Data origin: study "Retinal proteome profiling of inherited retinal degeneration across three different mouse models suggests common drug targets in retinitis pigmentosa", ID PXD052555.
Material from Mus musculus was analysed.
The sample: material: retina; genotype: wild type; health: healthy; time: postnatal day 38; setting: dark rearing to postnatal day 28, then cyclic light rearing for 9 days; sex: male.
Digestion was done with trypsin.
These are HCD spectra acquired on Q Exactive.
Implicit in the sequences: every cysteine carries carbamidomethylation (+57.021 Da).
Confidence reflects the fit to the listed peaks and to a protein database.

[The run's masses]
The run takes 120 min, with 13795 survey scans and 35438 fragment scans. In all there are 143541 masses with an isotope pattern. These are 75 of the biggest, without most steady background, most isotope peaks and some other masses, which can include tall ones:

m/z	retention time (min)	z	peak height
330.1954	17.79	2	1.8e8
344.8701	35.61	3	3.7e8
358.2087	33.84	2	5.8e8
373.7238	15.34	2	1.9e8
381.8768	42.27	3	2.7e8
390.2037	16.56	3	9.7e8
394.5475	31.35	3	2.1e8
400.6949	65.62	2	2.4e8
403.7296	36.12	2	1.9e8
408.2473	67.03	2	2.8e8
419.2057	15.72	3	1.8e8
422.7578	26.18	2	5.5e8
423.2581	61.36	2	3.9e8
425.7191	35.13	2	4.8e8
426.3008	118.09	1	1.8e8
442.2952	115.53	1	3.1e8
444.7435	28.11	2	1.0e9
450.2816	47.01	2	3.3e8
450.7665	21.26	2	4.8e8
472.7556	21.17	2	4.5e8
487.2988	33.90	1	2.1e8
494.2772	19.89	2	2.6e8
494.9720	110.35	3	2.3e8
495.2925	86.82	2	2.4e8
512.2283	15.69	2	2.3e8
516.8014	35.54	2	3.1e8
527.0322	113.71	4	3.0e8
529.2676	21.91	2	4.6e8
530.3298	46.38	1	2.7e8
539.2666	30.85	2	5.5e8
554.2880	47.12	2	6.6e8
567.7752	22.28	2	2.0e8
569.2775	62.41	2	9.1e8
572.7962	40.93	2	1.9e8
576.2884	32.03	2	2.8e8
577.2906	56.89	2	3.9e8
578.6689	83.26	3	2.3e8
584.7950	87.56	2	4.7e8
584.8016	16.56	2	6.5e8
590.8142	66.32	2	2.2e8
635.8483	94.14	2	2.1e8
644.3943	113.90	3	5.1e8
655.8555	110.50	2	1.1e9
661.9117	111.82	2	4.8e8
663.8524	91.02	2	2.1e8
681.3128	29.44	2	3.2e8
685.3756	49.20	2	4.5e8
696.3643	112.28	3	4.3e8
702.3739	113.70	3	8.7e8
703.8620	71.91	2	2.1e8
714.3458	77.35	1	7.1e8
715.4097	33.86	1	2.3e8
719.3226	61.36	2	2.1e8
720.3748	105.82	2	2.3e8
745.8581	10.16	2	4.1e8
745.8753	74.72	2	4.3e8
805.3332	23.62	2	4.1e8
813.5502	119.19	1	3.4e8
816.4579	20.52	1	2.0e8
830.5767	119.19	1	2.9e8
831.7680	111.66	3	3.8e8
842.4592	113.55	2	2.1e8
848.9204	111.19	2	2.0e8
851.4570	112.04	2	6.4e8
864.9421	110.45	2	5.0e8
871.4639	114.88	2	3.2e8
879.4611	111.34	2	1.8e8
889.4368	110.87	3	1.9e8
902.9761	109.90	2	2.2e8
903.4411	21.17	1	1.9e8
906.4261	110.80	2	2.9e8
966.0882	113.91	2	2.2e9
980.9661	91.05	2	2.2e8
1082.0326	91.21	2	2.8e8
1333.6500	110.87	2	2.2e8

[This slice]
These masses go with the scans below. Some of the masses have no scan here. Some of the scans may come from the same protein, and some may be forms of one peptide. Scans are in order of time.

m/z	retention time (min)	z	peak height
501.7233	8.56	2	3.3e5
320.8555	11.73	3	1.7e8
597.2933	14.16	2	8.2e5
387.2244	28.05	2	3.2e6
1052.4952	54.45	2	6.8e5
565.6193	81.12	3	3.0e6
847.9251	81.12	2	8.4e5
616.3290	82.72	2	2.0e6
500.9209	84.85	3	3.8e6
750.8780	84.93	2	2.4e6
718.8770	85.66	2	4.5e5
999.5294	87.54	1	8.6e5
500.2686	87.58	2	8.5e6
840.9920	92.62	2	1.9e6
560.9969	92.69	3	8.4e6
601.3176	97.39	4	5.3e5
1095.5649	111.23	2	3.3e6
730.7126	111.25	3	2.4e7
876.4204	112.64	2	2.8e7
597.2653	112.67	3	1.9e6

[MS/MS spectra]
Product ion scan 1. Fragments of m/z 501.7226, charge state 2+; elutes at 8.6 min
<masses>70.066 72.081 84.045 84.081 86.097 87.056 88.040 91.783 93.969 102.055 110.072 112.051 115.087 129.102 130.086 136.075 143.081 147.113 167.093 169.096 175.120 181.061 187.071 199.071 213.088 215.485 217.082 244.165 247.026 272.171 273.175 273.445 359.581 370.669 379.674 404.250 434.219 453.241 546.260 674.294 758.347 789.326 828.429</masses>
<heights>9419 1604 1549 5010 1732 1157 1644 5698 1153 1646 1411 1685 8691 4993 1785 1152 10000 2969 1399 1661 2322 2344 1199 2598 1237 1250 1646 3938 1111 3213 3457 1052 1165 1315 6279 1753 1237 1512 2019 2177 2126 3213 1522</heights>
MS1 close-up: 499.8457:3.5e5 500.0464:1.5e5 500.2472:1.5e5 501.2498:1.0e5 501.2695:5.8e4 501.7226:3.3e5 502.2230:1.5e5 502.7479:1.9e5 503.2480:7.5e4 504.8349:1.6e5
Peak labels: 147.113 [y1 +K]; 244.165 [y2 +P]; 674.294 [y6]; 789.326 [y7 +D]; 143.081 [b2 +AA]; 129.102 [y1-H2O]; 130.086 [y1-NH3]; 115.087 [a2]; 70.066 [imm P]; 84.045 [imm E-H2O]; 84.081 [imm K-NH3]; 88.040 [imm D]; 102.055 [imm E]
Ranked matches:
  AAADDGEEPK, probability 0.99
Protein: DNA repair nuclease/redox regulator APEX1 (Apex1, P28352)

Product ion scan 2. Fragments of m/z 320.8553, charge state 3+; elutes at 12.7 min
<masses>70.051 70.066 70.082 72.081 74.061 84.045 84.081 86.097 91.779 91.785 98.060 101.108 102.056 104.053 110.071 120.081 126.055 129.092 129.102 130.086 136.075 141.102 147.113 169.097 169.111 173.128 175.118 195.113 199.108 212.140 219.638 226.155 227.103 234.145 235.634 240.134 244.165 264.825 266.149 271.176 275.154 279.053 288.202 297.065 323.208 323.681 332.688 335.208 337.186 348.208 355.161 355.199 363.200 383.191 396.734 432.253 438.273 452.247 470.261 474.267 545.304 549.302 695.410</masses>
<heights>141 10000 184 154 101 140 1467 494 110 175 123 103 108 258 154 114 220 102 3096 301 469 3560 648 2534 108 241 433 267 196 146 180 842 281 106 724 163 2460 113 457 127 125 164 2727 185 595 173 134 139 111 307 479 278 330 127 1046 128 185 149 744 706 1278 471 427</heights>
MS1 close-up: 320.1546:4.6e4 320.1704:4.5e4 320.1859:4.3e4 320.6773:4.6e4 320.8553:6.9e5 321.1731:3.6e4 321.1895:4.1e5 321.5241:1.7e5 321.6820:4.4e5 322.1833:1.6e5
Peak labels: none made
Ranked matches: not identified

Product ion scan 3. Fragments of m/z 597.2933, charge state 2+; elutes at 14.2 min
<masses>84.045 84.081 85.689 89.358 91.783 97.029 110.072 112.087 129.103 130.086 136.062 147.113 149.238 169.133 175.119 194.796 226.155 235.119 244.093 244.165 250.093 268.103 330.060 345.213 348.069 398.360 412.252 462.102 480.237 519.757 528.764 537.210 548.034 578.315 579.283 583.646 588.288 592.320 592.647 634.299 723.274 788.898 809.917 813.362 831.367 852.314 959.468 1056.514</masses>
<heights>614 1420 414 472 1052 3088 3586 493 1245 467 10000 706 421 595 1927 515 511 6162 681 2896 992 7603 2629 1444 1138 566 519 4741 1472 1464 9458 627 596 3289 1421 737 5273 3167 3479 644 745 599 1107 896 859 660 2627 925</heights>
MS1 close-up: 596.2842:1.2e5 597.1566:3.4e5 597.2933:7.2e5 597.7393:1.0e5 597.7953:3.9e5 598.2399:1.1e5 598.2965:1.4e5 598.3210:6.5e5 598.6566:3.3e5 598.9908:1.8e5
Peak labels: 147.113 [y1 +K]; 244.165 [y2 +P]; 345.213 [y3 +T]; 634.299 [y6 +SSD]; 959.468 [y9 +PVE]; 480.237 [y9++]; 1056.514 [y10 +P]; 528.764 [y10++]; 235.119 [b2 +HP]; 129.103 [y1-H2O]; 130.086 [y1-NH3]; 226.155 [y2-H2O]; 519.757 [y10-H2O++]; 831.367 [b8-H2O]; 588.288 [p-H2O++]; 84.045 [imm E-H2O]; 84.081 [imm K-NH3]; 110.072 [imm H]
Ranked matches:
  HPPVESSDTPK, probability 0.99
Protein: DNA (cytosine-5)-methyltransferase 3A (Dnmt3a, O88508)

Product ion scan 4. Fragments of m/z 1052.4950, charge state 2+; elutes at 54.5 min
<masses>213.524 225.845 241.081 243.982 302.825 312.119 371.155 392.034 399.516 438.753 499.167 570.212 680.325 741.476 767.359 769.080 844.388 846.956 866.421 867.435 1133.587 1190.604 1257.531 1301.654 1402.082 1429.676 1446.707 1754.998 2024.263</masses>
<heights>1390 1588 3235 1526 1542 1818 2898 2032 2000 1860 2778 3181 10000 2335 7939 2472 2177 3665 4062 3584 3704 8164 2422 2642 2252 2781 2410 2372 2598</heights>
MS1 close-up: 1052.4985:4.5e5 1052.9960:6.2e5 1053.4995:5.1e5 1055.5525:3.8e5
Peak labels: 680.325 [y6]; 767.359 [y7 +S]; 866.421 [y8 +V]; 1133.587 [y11 +PAV]; 1190.604 [y12 +G]; 1446.707 [y14 +QQ]; 1301.654 [y13-NH3]; 1429.676 [y14-NH3]; 241.081 [b2-NH3]; 499.167 [b4-NH3]; 570.212 [b5-NH3]; 371.155 [int(PASD)]
Ranked matches:
  QEEEAAQQGPAVVSPASDYK, probability 0.90
Protein: Sperm-associated antigen 7 (Spag7, Q7TNE3)

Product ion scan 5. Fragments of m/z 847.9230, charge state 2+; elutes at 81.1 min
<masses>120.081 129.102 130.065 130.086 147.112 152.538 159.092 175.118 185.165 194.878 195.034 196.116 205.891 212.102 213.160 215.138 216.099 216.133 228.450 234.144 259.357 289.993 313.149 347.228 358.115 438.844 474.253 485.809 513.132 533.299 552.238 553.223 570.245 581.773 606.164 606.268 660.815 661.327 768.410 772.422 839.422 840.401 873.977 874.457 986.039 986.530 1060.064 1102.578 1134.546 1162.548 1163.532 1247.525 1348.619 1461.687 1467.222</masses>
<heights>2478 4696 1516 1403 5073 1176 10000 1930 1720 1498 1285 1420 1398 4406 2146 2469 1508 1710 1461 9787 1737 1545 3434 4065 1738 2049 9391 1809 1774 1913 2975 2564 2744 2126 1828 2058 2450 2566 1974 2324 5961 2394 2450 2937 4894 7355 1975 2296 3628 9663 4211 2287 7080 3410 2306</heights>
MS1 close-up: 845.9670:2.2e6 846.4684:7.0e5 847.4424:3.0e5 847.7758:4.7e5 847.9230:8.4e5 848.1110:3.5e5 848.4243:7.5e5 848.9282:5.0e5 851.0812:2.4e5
Peak labels: 147.112 [y1 +K]; 234.144 [y2 +S]; 347.228 [y3 +L]; 533.299 [y4 +W]; 874.457 [b8]; 1162.548 [b11 +GCA]; 581.773 [b11++]; 1348.619 [b12 +W]; 1461.687 [b13 +L]; 129.102 [y1-H2O]; 130.086 [y1-NH3]; 216.133 [y2-H2O]; 1134.546 [a11]; 839.422 [p-NH3++]; 120.081 [imm F]; 159.092 [imm W]
Ranked matches:
  ARLNSQGFGCAWLSK, probability 0.90
Protein: Retinoschisin (Rs1, Q9Z1L4)

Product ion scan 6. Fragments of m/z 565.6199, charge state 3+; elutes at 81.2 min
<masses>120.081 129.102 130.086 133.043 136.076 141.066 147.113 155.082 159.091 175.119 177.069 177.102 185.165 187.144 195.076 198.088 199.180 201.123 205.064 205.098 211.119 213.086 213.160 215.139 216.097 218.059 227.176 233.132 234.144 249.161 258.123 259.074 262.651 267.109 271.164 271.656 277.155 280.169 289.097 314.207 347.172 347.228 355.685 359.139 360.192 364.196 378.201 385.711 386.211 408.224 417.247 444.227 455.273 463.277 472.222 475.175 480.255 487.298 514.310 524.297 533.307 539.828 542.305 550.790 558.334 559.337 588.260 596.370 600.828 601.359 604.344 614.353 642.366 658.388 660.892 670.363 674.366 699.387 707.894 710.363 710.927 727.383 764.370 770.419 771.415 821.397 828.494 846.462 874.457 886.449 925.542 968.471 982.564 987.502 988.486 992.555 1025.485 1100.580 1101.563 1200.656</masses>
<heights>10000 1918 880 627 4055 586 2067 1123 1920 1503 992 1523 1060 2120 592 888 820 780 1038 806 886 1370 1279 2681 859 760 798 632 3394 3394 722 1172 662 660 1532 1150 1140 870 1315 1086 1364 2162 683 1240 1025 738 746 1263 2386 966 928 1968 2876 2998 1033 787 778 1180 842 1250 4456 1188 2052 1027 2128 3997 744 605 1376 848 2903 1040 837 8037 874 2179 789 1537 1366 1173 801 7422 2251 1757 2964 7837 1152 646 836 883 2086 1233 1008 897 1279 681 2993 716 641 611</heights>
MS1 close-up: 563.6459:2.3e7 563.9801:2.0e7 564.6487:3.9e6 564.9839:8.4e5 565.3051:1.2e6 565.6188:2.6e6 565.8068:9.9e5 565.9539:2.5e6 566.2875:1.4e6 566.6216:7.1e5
Same neutral mass as scan 5, in a different charge state and at about the same time. Shared peaks include scan 5's b8, y1, y2, y3 and y4.
Peak labels: 147.113 [y1 +K]; 234.144 [y2 +S]; 347.228 [y3 +L]; 533.307 [y4 +W]; 604.344 [y5 +A]; 764.370 [y6 +C]; 821.397 [y7 +G]; 968.471 [y8 +F]; 1025.485 [y9 +G]; 455.273 [b4]; 542.305 [b5 +S]; 271.656 [b5++]; 670.363 [b6 +Q]; 727.383 [b7 +G]; 364.196 [b7++]; 874.457 [b8 +F]; 129.102 [y1-H2O]; 130.086 [y1-NH3]; 211.119 [b2-NH3]; 524.297 [b5-H2O]; 262.651 [b5-H2O++]; 710.363 [b7-NH3]; 355.685 [b7-NH3++]; 514.310 [a5]; 642.366 [a6]; 699.387 [a7]; 846.462 [a8]; 289.097 [int(GCA)]; 475.175 [int(GCAW)]; 120.081 [imm F]; 133.043 [imm C(cam)]; 159.091 [imm W]
Ranked matches:
  ARLNSQGFGCAWLSK, probability 0.99
Protein: Retinoschisin (Rs1, Q9Z1L4)

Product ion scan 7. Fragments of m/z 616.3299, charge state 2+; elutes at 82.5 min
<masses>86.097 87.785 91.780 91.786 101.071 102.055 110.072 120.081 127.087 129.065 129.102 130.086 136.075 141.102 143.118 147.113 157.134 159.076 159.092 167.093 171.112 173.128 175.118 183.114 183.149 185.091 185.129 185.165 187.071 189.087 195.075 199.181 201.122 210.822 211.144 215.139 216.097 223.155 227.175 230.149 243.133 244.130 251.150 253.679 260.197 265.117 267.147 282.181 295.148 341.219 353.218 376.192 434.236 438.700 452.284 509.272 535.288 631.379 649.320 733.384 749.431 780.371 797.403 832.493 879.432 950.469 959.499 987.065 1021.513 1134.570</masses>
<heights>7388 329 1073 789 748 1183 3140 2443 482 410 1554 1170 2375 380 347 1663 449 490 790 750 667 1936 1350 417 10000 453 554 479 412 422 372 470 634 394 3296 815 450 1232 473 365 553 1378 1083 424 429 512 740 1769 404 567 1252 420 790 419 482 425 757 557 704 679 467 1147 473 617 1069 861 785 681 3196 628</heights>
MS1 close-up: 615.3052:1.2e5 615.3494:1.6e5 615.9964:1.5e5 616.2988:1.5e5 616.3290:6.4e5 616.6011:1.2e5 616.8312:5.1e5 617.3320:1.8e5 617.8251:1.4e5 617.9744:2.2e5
Peak labels: 147.113 [y1 +K]; 434.236 [y3 +WT]; 535.288 [y4 +T]; 649.320 [y5 +N]; 780.371 [y6 +M]; 879.432 [y7 +V]; 950.469 [y8 +A]; 1021.513 [y9 +A]; 211.144 [b2 +PI]; 282.181 [b3 +A]; 353.218 [b4 +A]; 452.284 [b5 +V]; 129.102 [y1-H2O]; 130.086 [y1-NH3]; 230.149 [y2-H2O]; 183.149 [a2]; 143.118 [int(AV-CO)]; 157.134 [int(IA-CO)]; 171.112 [int(AV)]; 185.129 [int(IA)]; 216.097 [int(NT)]; 86.097 [imm L/I]; 159.092 [imm W]
Ranked matches:
  PIAAVMNTWTK, probability 0.90
Protein: Puromycin-sensitive aminopeptidase (Npepps, Q11011)

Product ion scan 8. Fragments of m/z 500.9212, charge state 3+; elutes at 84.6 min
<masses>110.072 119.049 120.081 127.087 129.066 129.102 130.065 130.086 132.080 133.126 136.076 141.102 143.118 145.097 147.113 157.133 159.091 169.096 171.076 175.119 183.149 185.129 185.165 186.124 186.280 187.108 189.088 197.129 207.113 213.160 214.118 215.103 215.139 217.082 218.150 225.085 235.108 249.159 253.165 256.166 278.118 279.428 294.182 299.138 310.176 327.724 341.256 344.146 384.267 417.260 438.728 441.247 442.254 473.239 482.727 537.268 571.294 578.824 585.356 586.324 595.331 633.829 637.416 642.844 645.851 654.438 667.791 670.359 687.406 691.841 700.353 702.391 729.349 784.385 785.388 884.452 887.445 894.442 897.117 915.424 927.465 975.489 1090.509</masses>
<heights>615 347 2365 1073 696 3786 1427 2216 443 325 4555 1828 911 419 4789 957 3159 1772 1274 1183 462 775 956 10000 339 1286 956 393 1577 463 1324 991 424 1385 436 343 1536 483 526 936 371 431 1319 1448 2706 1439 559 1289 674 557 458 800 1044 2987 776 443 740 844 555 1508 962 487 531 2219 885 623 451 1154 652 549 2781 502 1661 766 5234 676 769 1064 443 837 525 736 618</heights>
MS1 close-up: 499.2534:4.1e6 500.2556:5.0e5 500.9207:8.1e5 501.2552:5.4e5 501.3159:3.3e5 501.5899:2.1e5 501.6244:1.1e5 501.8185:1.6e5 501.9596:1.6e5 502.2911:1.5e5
Peak labels: 147.113 [y1 +K]; 310.176 [y2 +Y]; 473.239 [y3 +Y]; 586.324 [y4 +I]; 642.844 [y9++]; 700.353 [y10++ +D]; 217.082 [b2 +TD]; 729.349 [b6]; 915.424 [b7 +W]; 129.102 [y1-H2O]; 130.086 [y1-NH3]; 633.829 [y9-H2O++]; 691.841 [y10-NH3++]; 189.088 [a2]; 136.076 [imm Y]; 159.091 [imm W]
Ranked matches:
  TDERLNWIYYK, probability 0.99
Protein: Retinoschisin (Rs1, Q9Z1L4)

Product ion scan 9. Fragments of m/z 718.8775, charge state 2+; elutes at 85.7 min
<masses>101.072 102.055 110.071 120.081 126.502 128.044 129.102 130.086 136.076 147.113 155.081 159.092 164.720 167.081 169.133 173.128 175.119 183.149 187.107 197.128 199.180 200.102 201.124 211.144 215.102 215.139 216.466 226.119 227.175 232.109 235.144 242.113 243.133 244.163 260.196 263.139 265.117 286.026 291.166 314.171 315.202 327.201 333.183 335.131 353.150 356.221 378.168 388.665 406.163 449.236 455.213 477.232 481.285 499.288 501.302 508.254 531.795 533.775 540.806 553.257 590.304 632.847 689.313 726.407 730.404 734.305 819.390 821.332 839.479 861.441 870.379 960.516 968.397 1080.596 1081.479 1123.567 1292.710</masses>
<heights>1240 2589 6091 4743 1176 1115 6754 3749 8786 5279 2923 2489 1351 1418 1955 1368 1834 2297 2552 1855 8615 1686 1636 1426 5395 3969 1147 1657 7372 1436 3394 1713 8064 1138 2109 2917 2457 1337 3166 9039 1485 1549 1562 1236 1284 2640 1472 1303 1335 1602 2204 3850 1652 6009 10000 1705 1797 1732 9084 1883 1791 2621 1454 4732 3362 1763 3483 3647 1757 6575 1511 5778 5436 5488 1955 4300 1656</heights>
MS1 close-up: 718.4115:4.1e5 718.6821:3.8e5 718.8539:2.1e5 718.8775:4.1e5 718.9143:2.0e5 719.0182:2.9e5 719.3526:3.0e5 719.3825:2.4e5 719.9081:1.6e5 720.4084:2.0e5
Peak labels: 147.113 [y1 +K]; 291.166 [y3 +SG]; 501.302 [y5 +PL]; 730.404 [y7 +TQ]; 861.441 [y8 +M]; 960.516 [y9 +V]; 1123.567 [y10 +Y]; 215.102 [b2 +VD]; 314.171 [b3 +V]; 477.232 [b4 +Y]; 129.102 [y1-H2O]; 130.086 [y1-NH3]; 187.107 [a2]; 449.236 [a4]; 378.168 [int(DVY)]; 101.072 [imm Q]; 136.076 [imm Y]
Ranked matches:
  VDVYVMTQPLSGK, probability 0.99
Protein: Membrane-associated phosphatidylinositol transfer protein 1 (Pitpnm1, O35954)

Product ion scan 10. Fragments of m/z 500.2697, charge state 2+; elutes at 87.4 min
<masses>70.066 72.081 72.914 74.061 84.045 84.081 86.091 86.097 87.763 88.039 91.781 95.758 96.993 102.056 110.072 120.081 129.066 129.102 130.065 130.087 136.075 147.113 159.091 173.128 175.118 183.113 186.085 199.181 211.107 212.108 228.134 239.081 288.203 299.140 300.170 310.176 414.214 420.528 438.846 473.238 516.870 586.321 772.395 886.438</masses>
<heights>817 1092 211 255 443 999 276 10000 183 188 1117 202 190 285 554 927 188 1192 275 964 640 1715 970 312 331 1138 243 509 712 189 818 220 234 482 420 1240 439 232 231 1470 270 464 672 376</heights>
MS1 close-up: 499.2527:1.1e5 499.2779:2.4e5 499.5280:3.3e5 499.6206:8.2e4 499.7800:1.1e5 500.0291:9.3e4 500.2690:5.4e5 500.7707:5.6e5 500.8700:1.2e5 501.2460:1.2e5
Against scan 8, this peptide measures about 501.22 Da lighter. Shared peaks include that scan's y1, y2, y3 and y4. Shifted by that mass: scan 8's b6 to 228.134 (b2 here), b7 to 414.214 (b3 here).
Peak labels: 147.113 [y1 +K]; 310.176 [y2 +Y]; 473.238 [y3 +Y]; 586.321 [y4 +I]; 772.395 [y5 +W]; 886.438 [y6 +N]; 228.134 [b2 +LN]; 414.214 [b3 +W]; 129.102 [y1-H2O]; 130.087 [y1-NH3]; 211.107 [b2-NH3]; 300.170 [int(WI)]; 84.081 [imm K-NH3]; 86.097 [imm L/I]; 136.075 [imm Y]; 159.091 [imm W]
Ranked matches:
  LNWIYYK, probability 0.99
Protein: Retinoschisin (Rs1, Q9Z1L4)

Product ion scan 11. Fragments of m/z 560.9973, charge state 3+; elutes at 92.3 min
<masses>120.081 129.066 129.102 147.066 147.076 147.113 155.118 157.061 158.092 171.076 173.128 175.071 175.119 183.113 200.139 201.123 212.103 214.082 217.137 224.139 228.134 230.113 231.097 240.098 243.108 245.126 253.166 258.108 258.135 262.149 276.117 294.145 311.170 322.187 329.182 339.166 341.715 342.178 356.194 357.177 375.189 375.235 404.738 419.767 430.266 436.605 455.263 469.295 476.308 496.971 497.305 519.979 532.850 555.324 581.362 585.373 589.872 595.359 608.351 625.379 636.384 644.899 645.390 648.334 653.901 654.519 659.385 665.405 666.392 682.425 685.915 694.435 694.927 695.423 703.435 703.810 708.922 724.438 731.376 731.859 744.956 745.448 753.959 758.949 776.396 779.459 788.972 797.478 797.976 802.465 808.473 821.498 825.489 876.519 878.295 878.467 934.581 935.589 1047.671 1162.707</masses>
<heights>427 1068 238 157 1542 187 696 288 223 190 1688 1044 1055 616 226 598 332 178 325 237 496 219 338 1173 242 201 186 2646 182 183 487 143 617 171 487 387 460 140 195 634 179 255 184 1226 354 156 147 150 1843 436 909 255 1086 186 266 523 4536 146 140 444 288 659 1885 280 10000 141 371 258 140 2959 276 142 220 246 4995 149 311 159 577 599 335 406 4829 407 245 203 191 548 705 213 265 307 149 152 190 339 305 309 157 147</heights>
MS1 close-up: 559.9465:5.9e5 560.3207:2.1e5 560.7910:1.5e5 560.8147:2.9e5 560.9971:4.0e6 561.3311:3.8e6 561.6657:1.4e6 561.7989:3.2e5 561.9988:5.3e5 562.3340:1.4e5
Peak labels: 175.119 [y1 +R]; 262.149 [y2 +S]; 375.235 [y3 +I]; 585.373 [y5 +PI]; 682.425 [y6 +P]; 341.715 [y6++]; 419.767 [y7++ +R]; 476.308 [y8++ +L]; 532.850 [y9++ +L]; 589.872 [y10++ +N]; 653.901 [y11++ +Q]; 703.435 [y12++ +V]; 469.295 [y12+++]; 753.959 [y13++ +T]; 797.478 [y14++ +S]; 175.071 [b2 +SS]; 276.117 [b3 +T]; 375.189 [b4 +V]; 158.092 [y1-NH3]; 245.126 [y2-NH3]; 821.498 [y7-NH3]; 934.581 [y8-NH3]; 1047.671 [y9-NH3]; 581.362 [y10-NH3++]; 644.899 [y11-H2O++]; 645.390 [y11-NH3++]; 694.435 [y12-H2O++]; 694.927 [y12-NH3++]; 744.956 [y13-H2O++]; 745.448 [y13-NH3++]; 157.061 [b2-H2O]; 258.108 [b3-H2O]; 357.177 [b4-H2O]; 147.076 [a2]; 555.324 [p-NH3+++]; 173.128 [int(TV-CO)]; 183.113 [int(TV-H2O)]; 200.139 [int(VQ-CO)]; 201.123 [int(TV)]; 228.134 [int(VQ)]; 243.108 [int(QN)]; 311.170 [int(TVQ-H2O)]; 329.182 [int(TVQ)]; 342.178 [int(VQN)]; 356.194 [int(QNL)]; 455.263 [int(VQNL)]; 695.423 [y12-NH3++ isotope]; 797.976 [y14++ isotope]; 935.589 [y8-NH3 isotope]
Ranked matches:
  SSTVQNLLRPPIISR, probability 0.99
Protein: Retinoschisin (Rs1, Q9Z1L4)

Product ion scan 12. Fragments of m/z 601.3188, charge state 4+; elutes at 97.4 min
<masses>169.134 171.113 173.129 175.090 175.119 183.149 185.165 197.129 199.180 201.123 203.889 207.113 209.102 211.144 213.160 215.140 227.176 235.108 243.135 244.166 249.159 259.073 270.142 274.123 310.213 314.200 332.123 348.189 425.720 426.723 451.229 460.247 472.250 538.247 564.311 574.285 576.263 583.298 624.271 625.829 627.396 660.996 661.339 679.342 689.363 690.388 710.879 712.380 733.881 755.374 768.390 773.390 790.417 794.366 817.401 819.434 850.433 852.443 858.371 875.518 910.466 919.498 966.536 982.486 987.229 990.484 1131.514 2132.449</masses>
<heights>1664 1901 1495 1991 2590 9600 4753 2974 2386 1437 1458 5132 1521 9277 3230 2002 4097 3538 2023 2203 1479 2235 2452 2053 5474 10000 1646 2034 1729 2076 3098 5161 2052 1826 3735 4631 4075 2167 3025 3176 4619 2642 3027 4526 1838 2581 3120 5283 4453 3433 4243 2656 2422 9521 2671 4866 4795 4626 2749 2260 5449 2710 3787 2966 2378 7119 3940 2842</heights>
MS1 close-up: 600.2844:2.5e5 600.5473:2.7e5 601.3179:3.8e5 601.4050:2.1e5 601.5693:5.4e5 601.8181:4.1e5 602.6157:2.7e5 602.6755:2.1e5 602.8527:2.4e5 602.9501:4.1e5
Peak labels: 244.166 [y2 +PK]; 627.396 [y5 +LRN]; 314.200 [y5++]; 625.829 [y10++]; 661.339 [y11++ +A]; 710.879 [y12++ +V]; 910.466 [y16++]; 990.484 [y17++ +C]; 211.144 [b2 +PL]; 310.213 [b3 +V]; 755.374 [b7]; 982.486 [b9 +LN]; 966.536 [y8-H2O]; 850.433 [b8-H2O]; 183.149 [a2]
Ranked matches:
  PLVLCGDLNVAHEEIDLRNPK, probability 0.99
Protein: DNA repair nuclease/redox regulator APEX1 (Apex1, P28352)

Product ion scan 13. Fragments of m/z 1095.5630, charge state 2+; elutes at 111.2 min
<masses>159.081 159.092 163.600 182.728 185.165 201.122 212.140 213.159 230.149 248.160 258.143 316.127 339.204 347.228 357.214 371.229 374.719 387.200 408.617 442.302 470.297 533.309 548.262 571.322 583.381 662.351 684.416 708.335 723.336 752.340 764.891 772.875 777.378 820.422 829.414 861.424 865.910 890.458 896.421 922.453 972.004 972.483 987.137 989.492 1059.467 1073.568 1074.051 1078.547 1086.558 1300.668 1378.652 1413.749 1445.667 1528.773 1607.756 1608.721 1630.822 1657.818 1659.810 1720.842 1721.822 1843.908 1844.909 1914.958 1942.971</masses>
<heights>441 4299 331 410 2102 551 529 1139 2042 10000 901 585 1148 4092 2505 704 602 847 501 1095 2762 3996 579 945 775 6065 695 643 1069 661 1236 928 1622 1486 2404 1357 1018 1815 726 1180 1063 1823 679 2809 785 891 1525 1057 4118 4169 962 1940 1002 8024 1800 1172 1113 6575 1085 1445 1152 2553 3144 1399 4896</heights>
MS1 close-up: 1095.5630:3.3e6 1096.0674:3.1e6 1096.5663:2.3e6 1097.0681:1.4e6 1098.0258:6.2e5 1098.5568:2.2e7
Peak labels: 248.160 [y2 +TK]; 347.228 [y3 +V]; 533.309 [y4 +W]; 662.351 [y5 +E]; 777.378 [y6 +D]; 890.458 [y7 +I]; 1378.652 [y11]; 1607.756 [y13 +TQ]; 1720.842 [y14 +L]; 989.492 [y17++ +SGI]; 213.159 [b2 +VI]; 357.214 [b4 +SG]; 470.297 [b5 +I]; 583.381 [b6 +L]; 1300.668 [b12]; 1413.749 [b13 +I]; 1528.773 [b14 +D]; 764.891 [b14++]; 1657.818 [b15 +E]; 829.414 [b15++]; 1843.908 [b16 +W]; 922.453 [b16++]; 1942.971 [b17 +V]; 230.149 [y2-H2O]; 339.204 [b4-H2O]; 185.165 [a2]; 442.302 [a5]; 1086.558 [p-H2O++]; 201.122 [int(IS)]; 258.143 [int(ISG)]; 316.127 [int(EW)]; 371.229 [int(ISGI)]; 387.200 [int(WVT)]; 159.092 [imm W]; 1844.909 [b16 isotope]
Ranked matches:
  VISGILTQGRCDIDEWVTK, probability 0.99
Protein: Retinoschisin (Rs1, Q9Z1L4)

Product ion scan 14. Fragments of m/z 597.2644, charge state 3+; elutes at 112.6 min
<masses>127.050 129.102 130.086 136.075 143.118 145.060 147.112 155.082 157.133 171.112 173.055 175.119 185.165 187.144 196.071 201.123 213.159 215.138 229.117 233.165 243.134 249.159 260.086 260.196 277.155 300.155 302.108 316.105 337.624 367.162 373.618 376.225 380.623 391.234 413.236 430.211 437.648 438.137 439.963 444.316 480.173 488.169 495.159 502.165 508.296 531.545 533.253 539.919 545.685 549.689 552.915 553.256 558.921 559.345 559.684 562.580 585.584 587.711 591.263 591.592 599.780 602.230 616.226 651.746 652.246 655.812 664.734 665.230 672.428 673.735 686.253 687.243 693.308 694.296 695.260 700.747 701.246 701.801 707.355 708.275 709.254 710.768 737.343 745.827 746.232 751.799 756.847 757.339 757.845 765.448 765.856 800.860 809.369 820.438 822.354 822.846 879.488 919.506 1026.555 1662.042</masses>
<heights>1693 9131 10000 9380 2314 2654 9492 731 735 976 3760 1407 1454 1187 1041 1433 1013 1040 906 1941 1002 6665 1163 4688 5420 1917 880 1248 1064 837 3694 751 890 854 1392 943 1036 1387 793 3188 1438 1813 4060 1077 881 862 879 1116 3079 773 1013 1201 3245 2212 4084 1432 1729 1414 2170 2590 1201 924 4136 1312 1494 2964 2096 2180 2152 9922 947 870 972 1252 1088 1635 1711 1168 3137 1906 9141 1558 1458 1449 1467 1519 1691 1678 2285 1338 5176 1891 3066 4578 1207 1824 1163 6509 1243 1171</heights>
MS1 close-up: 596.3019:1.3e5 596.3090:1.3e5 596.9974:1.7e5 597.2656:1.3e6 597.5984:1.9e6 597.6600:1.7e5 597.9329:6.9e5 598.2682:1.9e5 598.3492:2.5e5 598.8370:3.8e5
Peak labels: 147.112 [y1 +K]; 260.196 [y2 +L]; 187.144 [y3++ +L]; 444.316 [y4 +A]; 559.345 [y5 +D]; 672.428 [y6 +L]; 655.812 [y11++]; 737.343 [y12++ +Y]; 765.856 [y13++ +G]; 809.369 [y14++ +S]; 539.919 [y14+++]; 558.921 [y15+++ +G]; 173.055 [b2 +DG]; 260.086 [b3 +S]; 480.173 [b5 +GY]; 746.232 [b7 +ID(ca)]; 129.102 [y1-H2O]; 130.086 [y1-NH3]; 1026.555 [y9-H2O]; 756.847 [y13-H2O++]; 757.339 [y13-NH3++]; 800.860 [y14-NH3++]; 145.060 [a2]; 591.263 [p-H2O+++]; 591.592 [p-NH3+++]; 300.155 [int(LDA)]; 413.236 [int(LDAL)]; 136.075 [imm Y]; 757.845 [y13-NH3++ isotope]
Ranked matches:
  DGSGYIDENELDALLK + a calcium ion in place of two protons (+37.947 Da) (site open), probability 0.90
Protein: Calretinin (Calb2, Q08331)

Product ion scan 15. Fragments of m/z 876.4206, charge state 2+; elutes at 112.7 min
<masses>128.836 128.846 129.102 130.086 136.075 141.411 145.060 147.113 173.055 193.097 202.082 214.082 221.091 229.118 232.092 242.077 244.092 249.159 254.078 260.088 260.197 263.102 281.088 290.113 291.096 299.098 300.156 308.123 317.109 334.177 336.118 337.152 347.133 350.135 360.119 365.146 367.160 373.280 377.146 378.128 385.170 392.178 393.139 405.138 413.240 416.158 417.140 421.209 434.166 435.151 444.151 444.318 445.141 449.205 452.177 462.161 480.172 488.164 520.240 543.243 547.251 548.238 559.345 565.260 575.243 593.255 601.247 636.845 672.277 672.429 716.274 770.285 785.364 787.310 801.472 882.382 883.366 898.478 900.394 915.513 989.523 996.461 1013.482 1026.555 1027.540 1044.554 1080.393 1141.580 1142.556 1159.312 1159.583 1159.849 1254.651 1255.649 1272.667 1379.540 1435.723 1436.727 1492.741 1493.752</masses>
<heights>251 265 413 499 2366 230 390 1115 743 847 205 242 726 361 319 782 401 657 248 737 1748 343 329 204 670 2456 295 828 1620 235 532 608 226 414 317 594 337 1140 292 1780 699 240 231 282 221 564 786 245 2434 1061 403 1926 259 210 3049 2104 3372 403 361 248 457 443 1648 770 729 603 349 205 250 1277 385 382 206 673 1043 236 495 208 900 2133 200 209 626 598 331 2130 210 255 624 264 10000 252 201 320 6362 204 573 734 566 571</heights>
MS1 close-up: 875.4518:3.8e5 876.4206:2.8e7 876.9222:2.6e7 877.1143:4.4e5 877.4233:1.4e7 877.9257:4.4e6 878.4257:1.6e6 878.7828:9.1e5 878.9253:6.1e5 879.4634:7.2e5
Compared with scan 14, the neutral mass is about 37.94 Da lighter. The peaks in common include that scan's b2, b3, b5, y1, y2, y4, y5 and y6.
Peak labels: 147.113 [y1 +K]; 260.197 [y2 +L]; 373.280 [y3 +L]; 444.318 [y4 +A]; 559.345 [y5 +D]; 672.429 [y6 +L]; 801.472 [y7 +E]; 915.513 [y8 +N]; 1044.554 [y9 +E]; 1159.583 [y10 +D]; 1272.667 [y11 +I]; 1435.723 [y12 +Y]; 1492.741 [y13 +G]; 173.055 [b2 +DG]; 260.088 [b3 +S]; 317.109 [b4 +G]; 480.172 [b5 +Y]; 593.255 [b6 +I]; 129.102 [y1-H2O]; 130.086 [y1-NH3]; 1141.580 [y10-H2O]; 1142.556 [y10-NH3]; 1254.651 [y11-H2O]; 1255.649 [y11-NH3]; 242.077 [b3-H2O]; 299.098 [b4-H2O]; 462.161 [b5-H2O]; 575.243 [b6-H2O]; 145.060 [a2]; 232.092 [a3]; 452.177 [a5]; 565.260 [a6]; 193.097 [int(GY-CO)]; 202.082 [int(GSG)]; 221.091 [int(GY)]; 229.118 [int(ID)]; 244.092 [int(EN)]; 290.113 [int(SGY-H2O)]; 300.156 [int(LDA)]; 308.123 [int(SGY)]; 334.177 [int(GYI)]; 365.146 [int(GSGY)]; 392.178 [int(YID)]; 413.240 [int(LDAL)]; 421.209 [int(SGYI)]; 449.205 [int(GYID)]; 488.164 [int(DENE)]; 136.075 [imm Y]; 1436.727 [y12 isotope]; 1493.752 [y13 isotope]
Ranked matches:
  DGSGYIDENELDALLK, probability 0.99
Protein: Calretinin (Calb2, Q08331)

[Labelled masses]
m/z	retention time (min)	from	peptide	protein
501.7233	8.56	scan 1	AAADDGEEPK	Apex1
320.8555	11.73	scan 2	unlabelled	-
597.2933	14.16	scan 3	HPPVESSDTPK	Dnmt3a
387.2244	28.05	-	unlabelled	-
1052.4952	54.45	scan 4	QEEEAAQQGPAVVSPASDYK	Spag7
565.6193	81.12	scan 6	ARLNSQGFGCAWLSK	Rs1
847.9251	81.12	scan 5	ARLNSQGFGCAWLSK	Rs1
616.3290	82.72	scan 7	PIAAVMNTWTK	Npepps
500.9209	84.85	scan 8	TDERLNWIYYK	Rs1
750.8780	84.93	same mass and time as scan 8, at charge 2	TDERLNWIYYK	Rs1
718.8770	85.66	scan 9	VDVYVMTQPLSGK	Pitpnm1
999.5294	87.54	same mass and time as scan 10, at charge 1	LNWIYYK	Rs1
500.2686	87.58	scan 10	LNWIYYK	Rs1
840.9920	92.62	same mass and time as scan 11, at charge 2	SSTVQNLLRPPIISR	Rs1
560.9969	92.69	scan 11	SSTVQNLLRPPIISR	Rs1
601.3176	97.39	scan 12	PLVLCGDLNVAHEEIDLRNPK	Apex1
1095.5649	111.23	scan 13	VISGILTQGRCDIDEWVTK	Rs1
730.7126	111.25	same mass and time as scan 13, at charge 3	VISGILTQGRCDIDEWVTK	Rs1
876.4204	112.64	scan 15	DGSGYIDENELDALLK	Calb2
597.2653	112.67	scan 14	DGSGYIDENELDALLK with a calcium ion in place of two protons (+37.947 Da); the site is not settled	Calb2

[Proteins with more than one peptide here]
- Scans 1 and 12: 2 peptides of DNA repair nuclease/redox regulator APEX1 (Apex1, P28352). These scans cover residues 8-17 and 203-223 of its 317 residues.
- Scans 5, 6, 8, 10, 11 and 13: 5 peptides of Retinoschisin (Rs1, Q9Z1L4). These scans cover residues 101-115, 132-150, 157-167 and 183-197 of its 224 residues.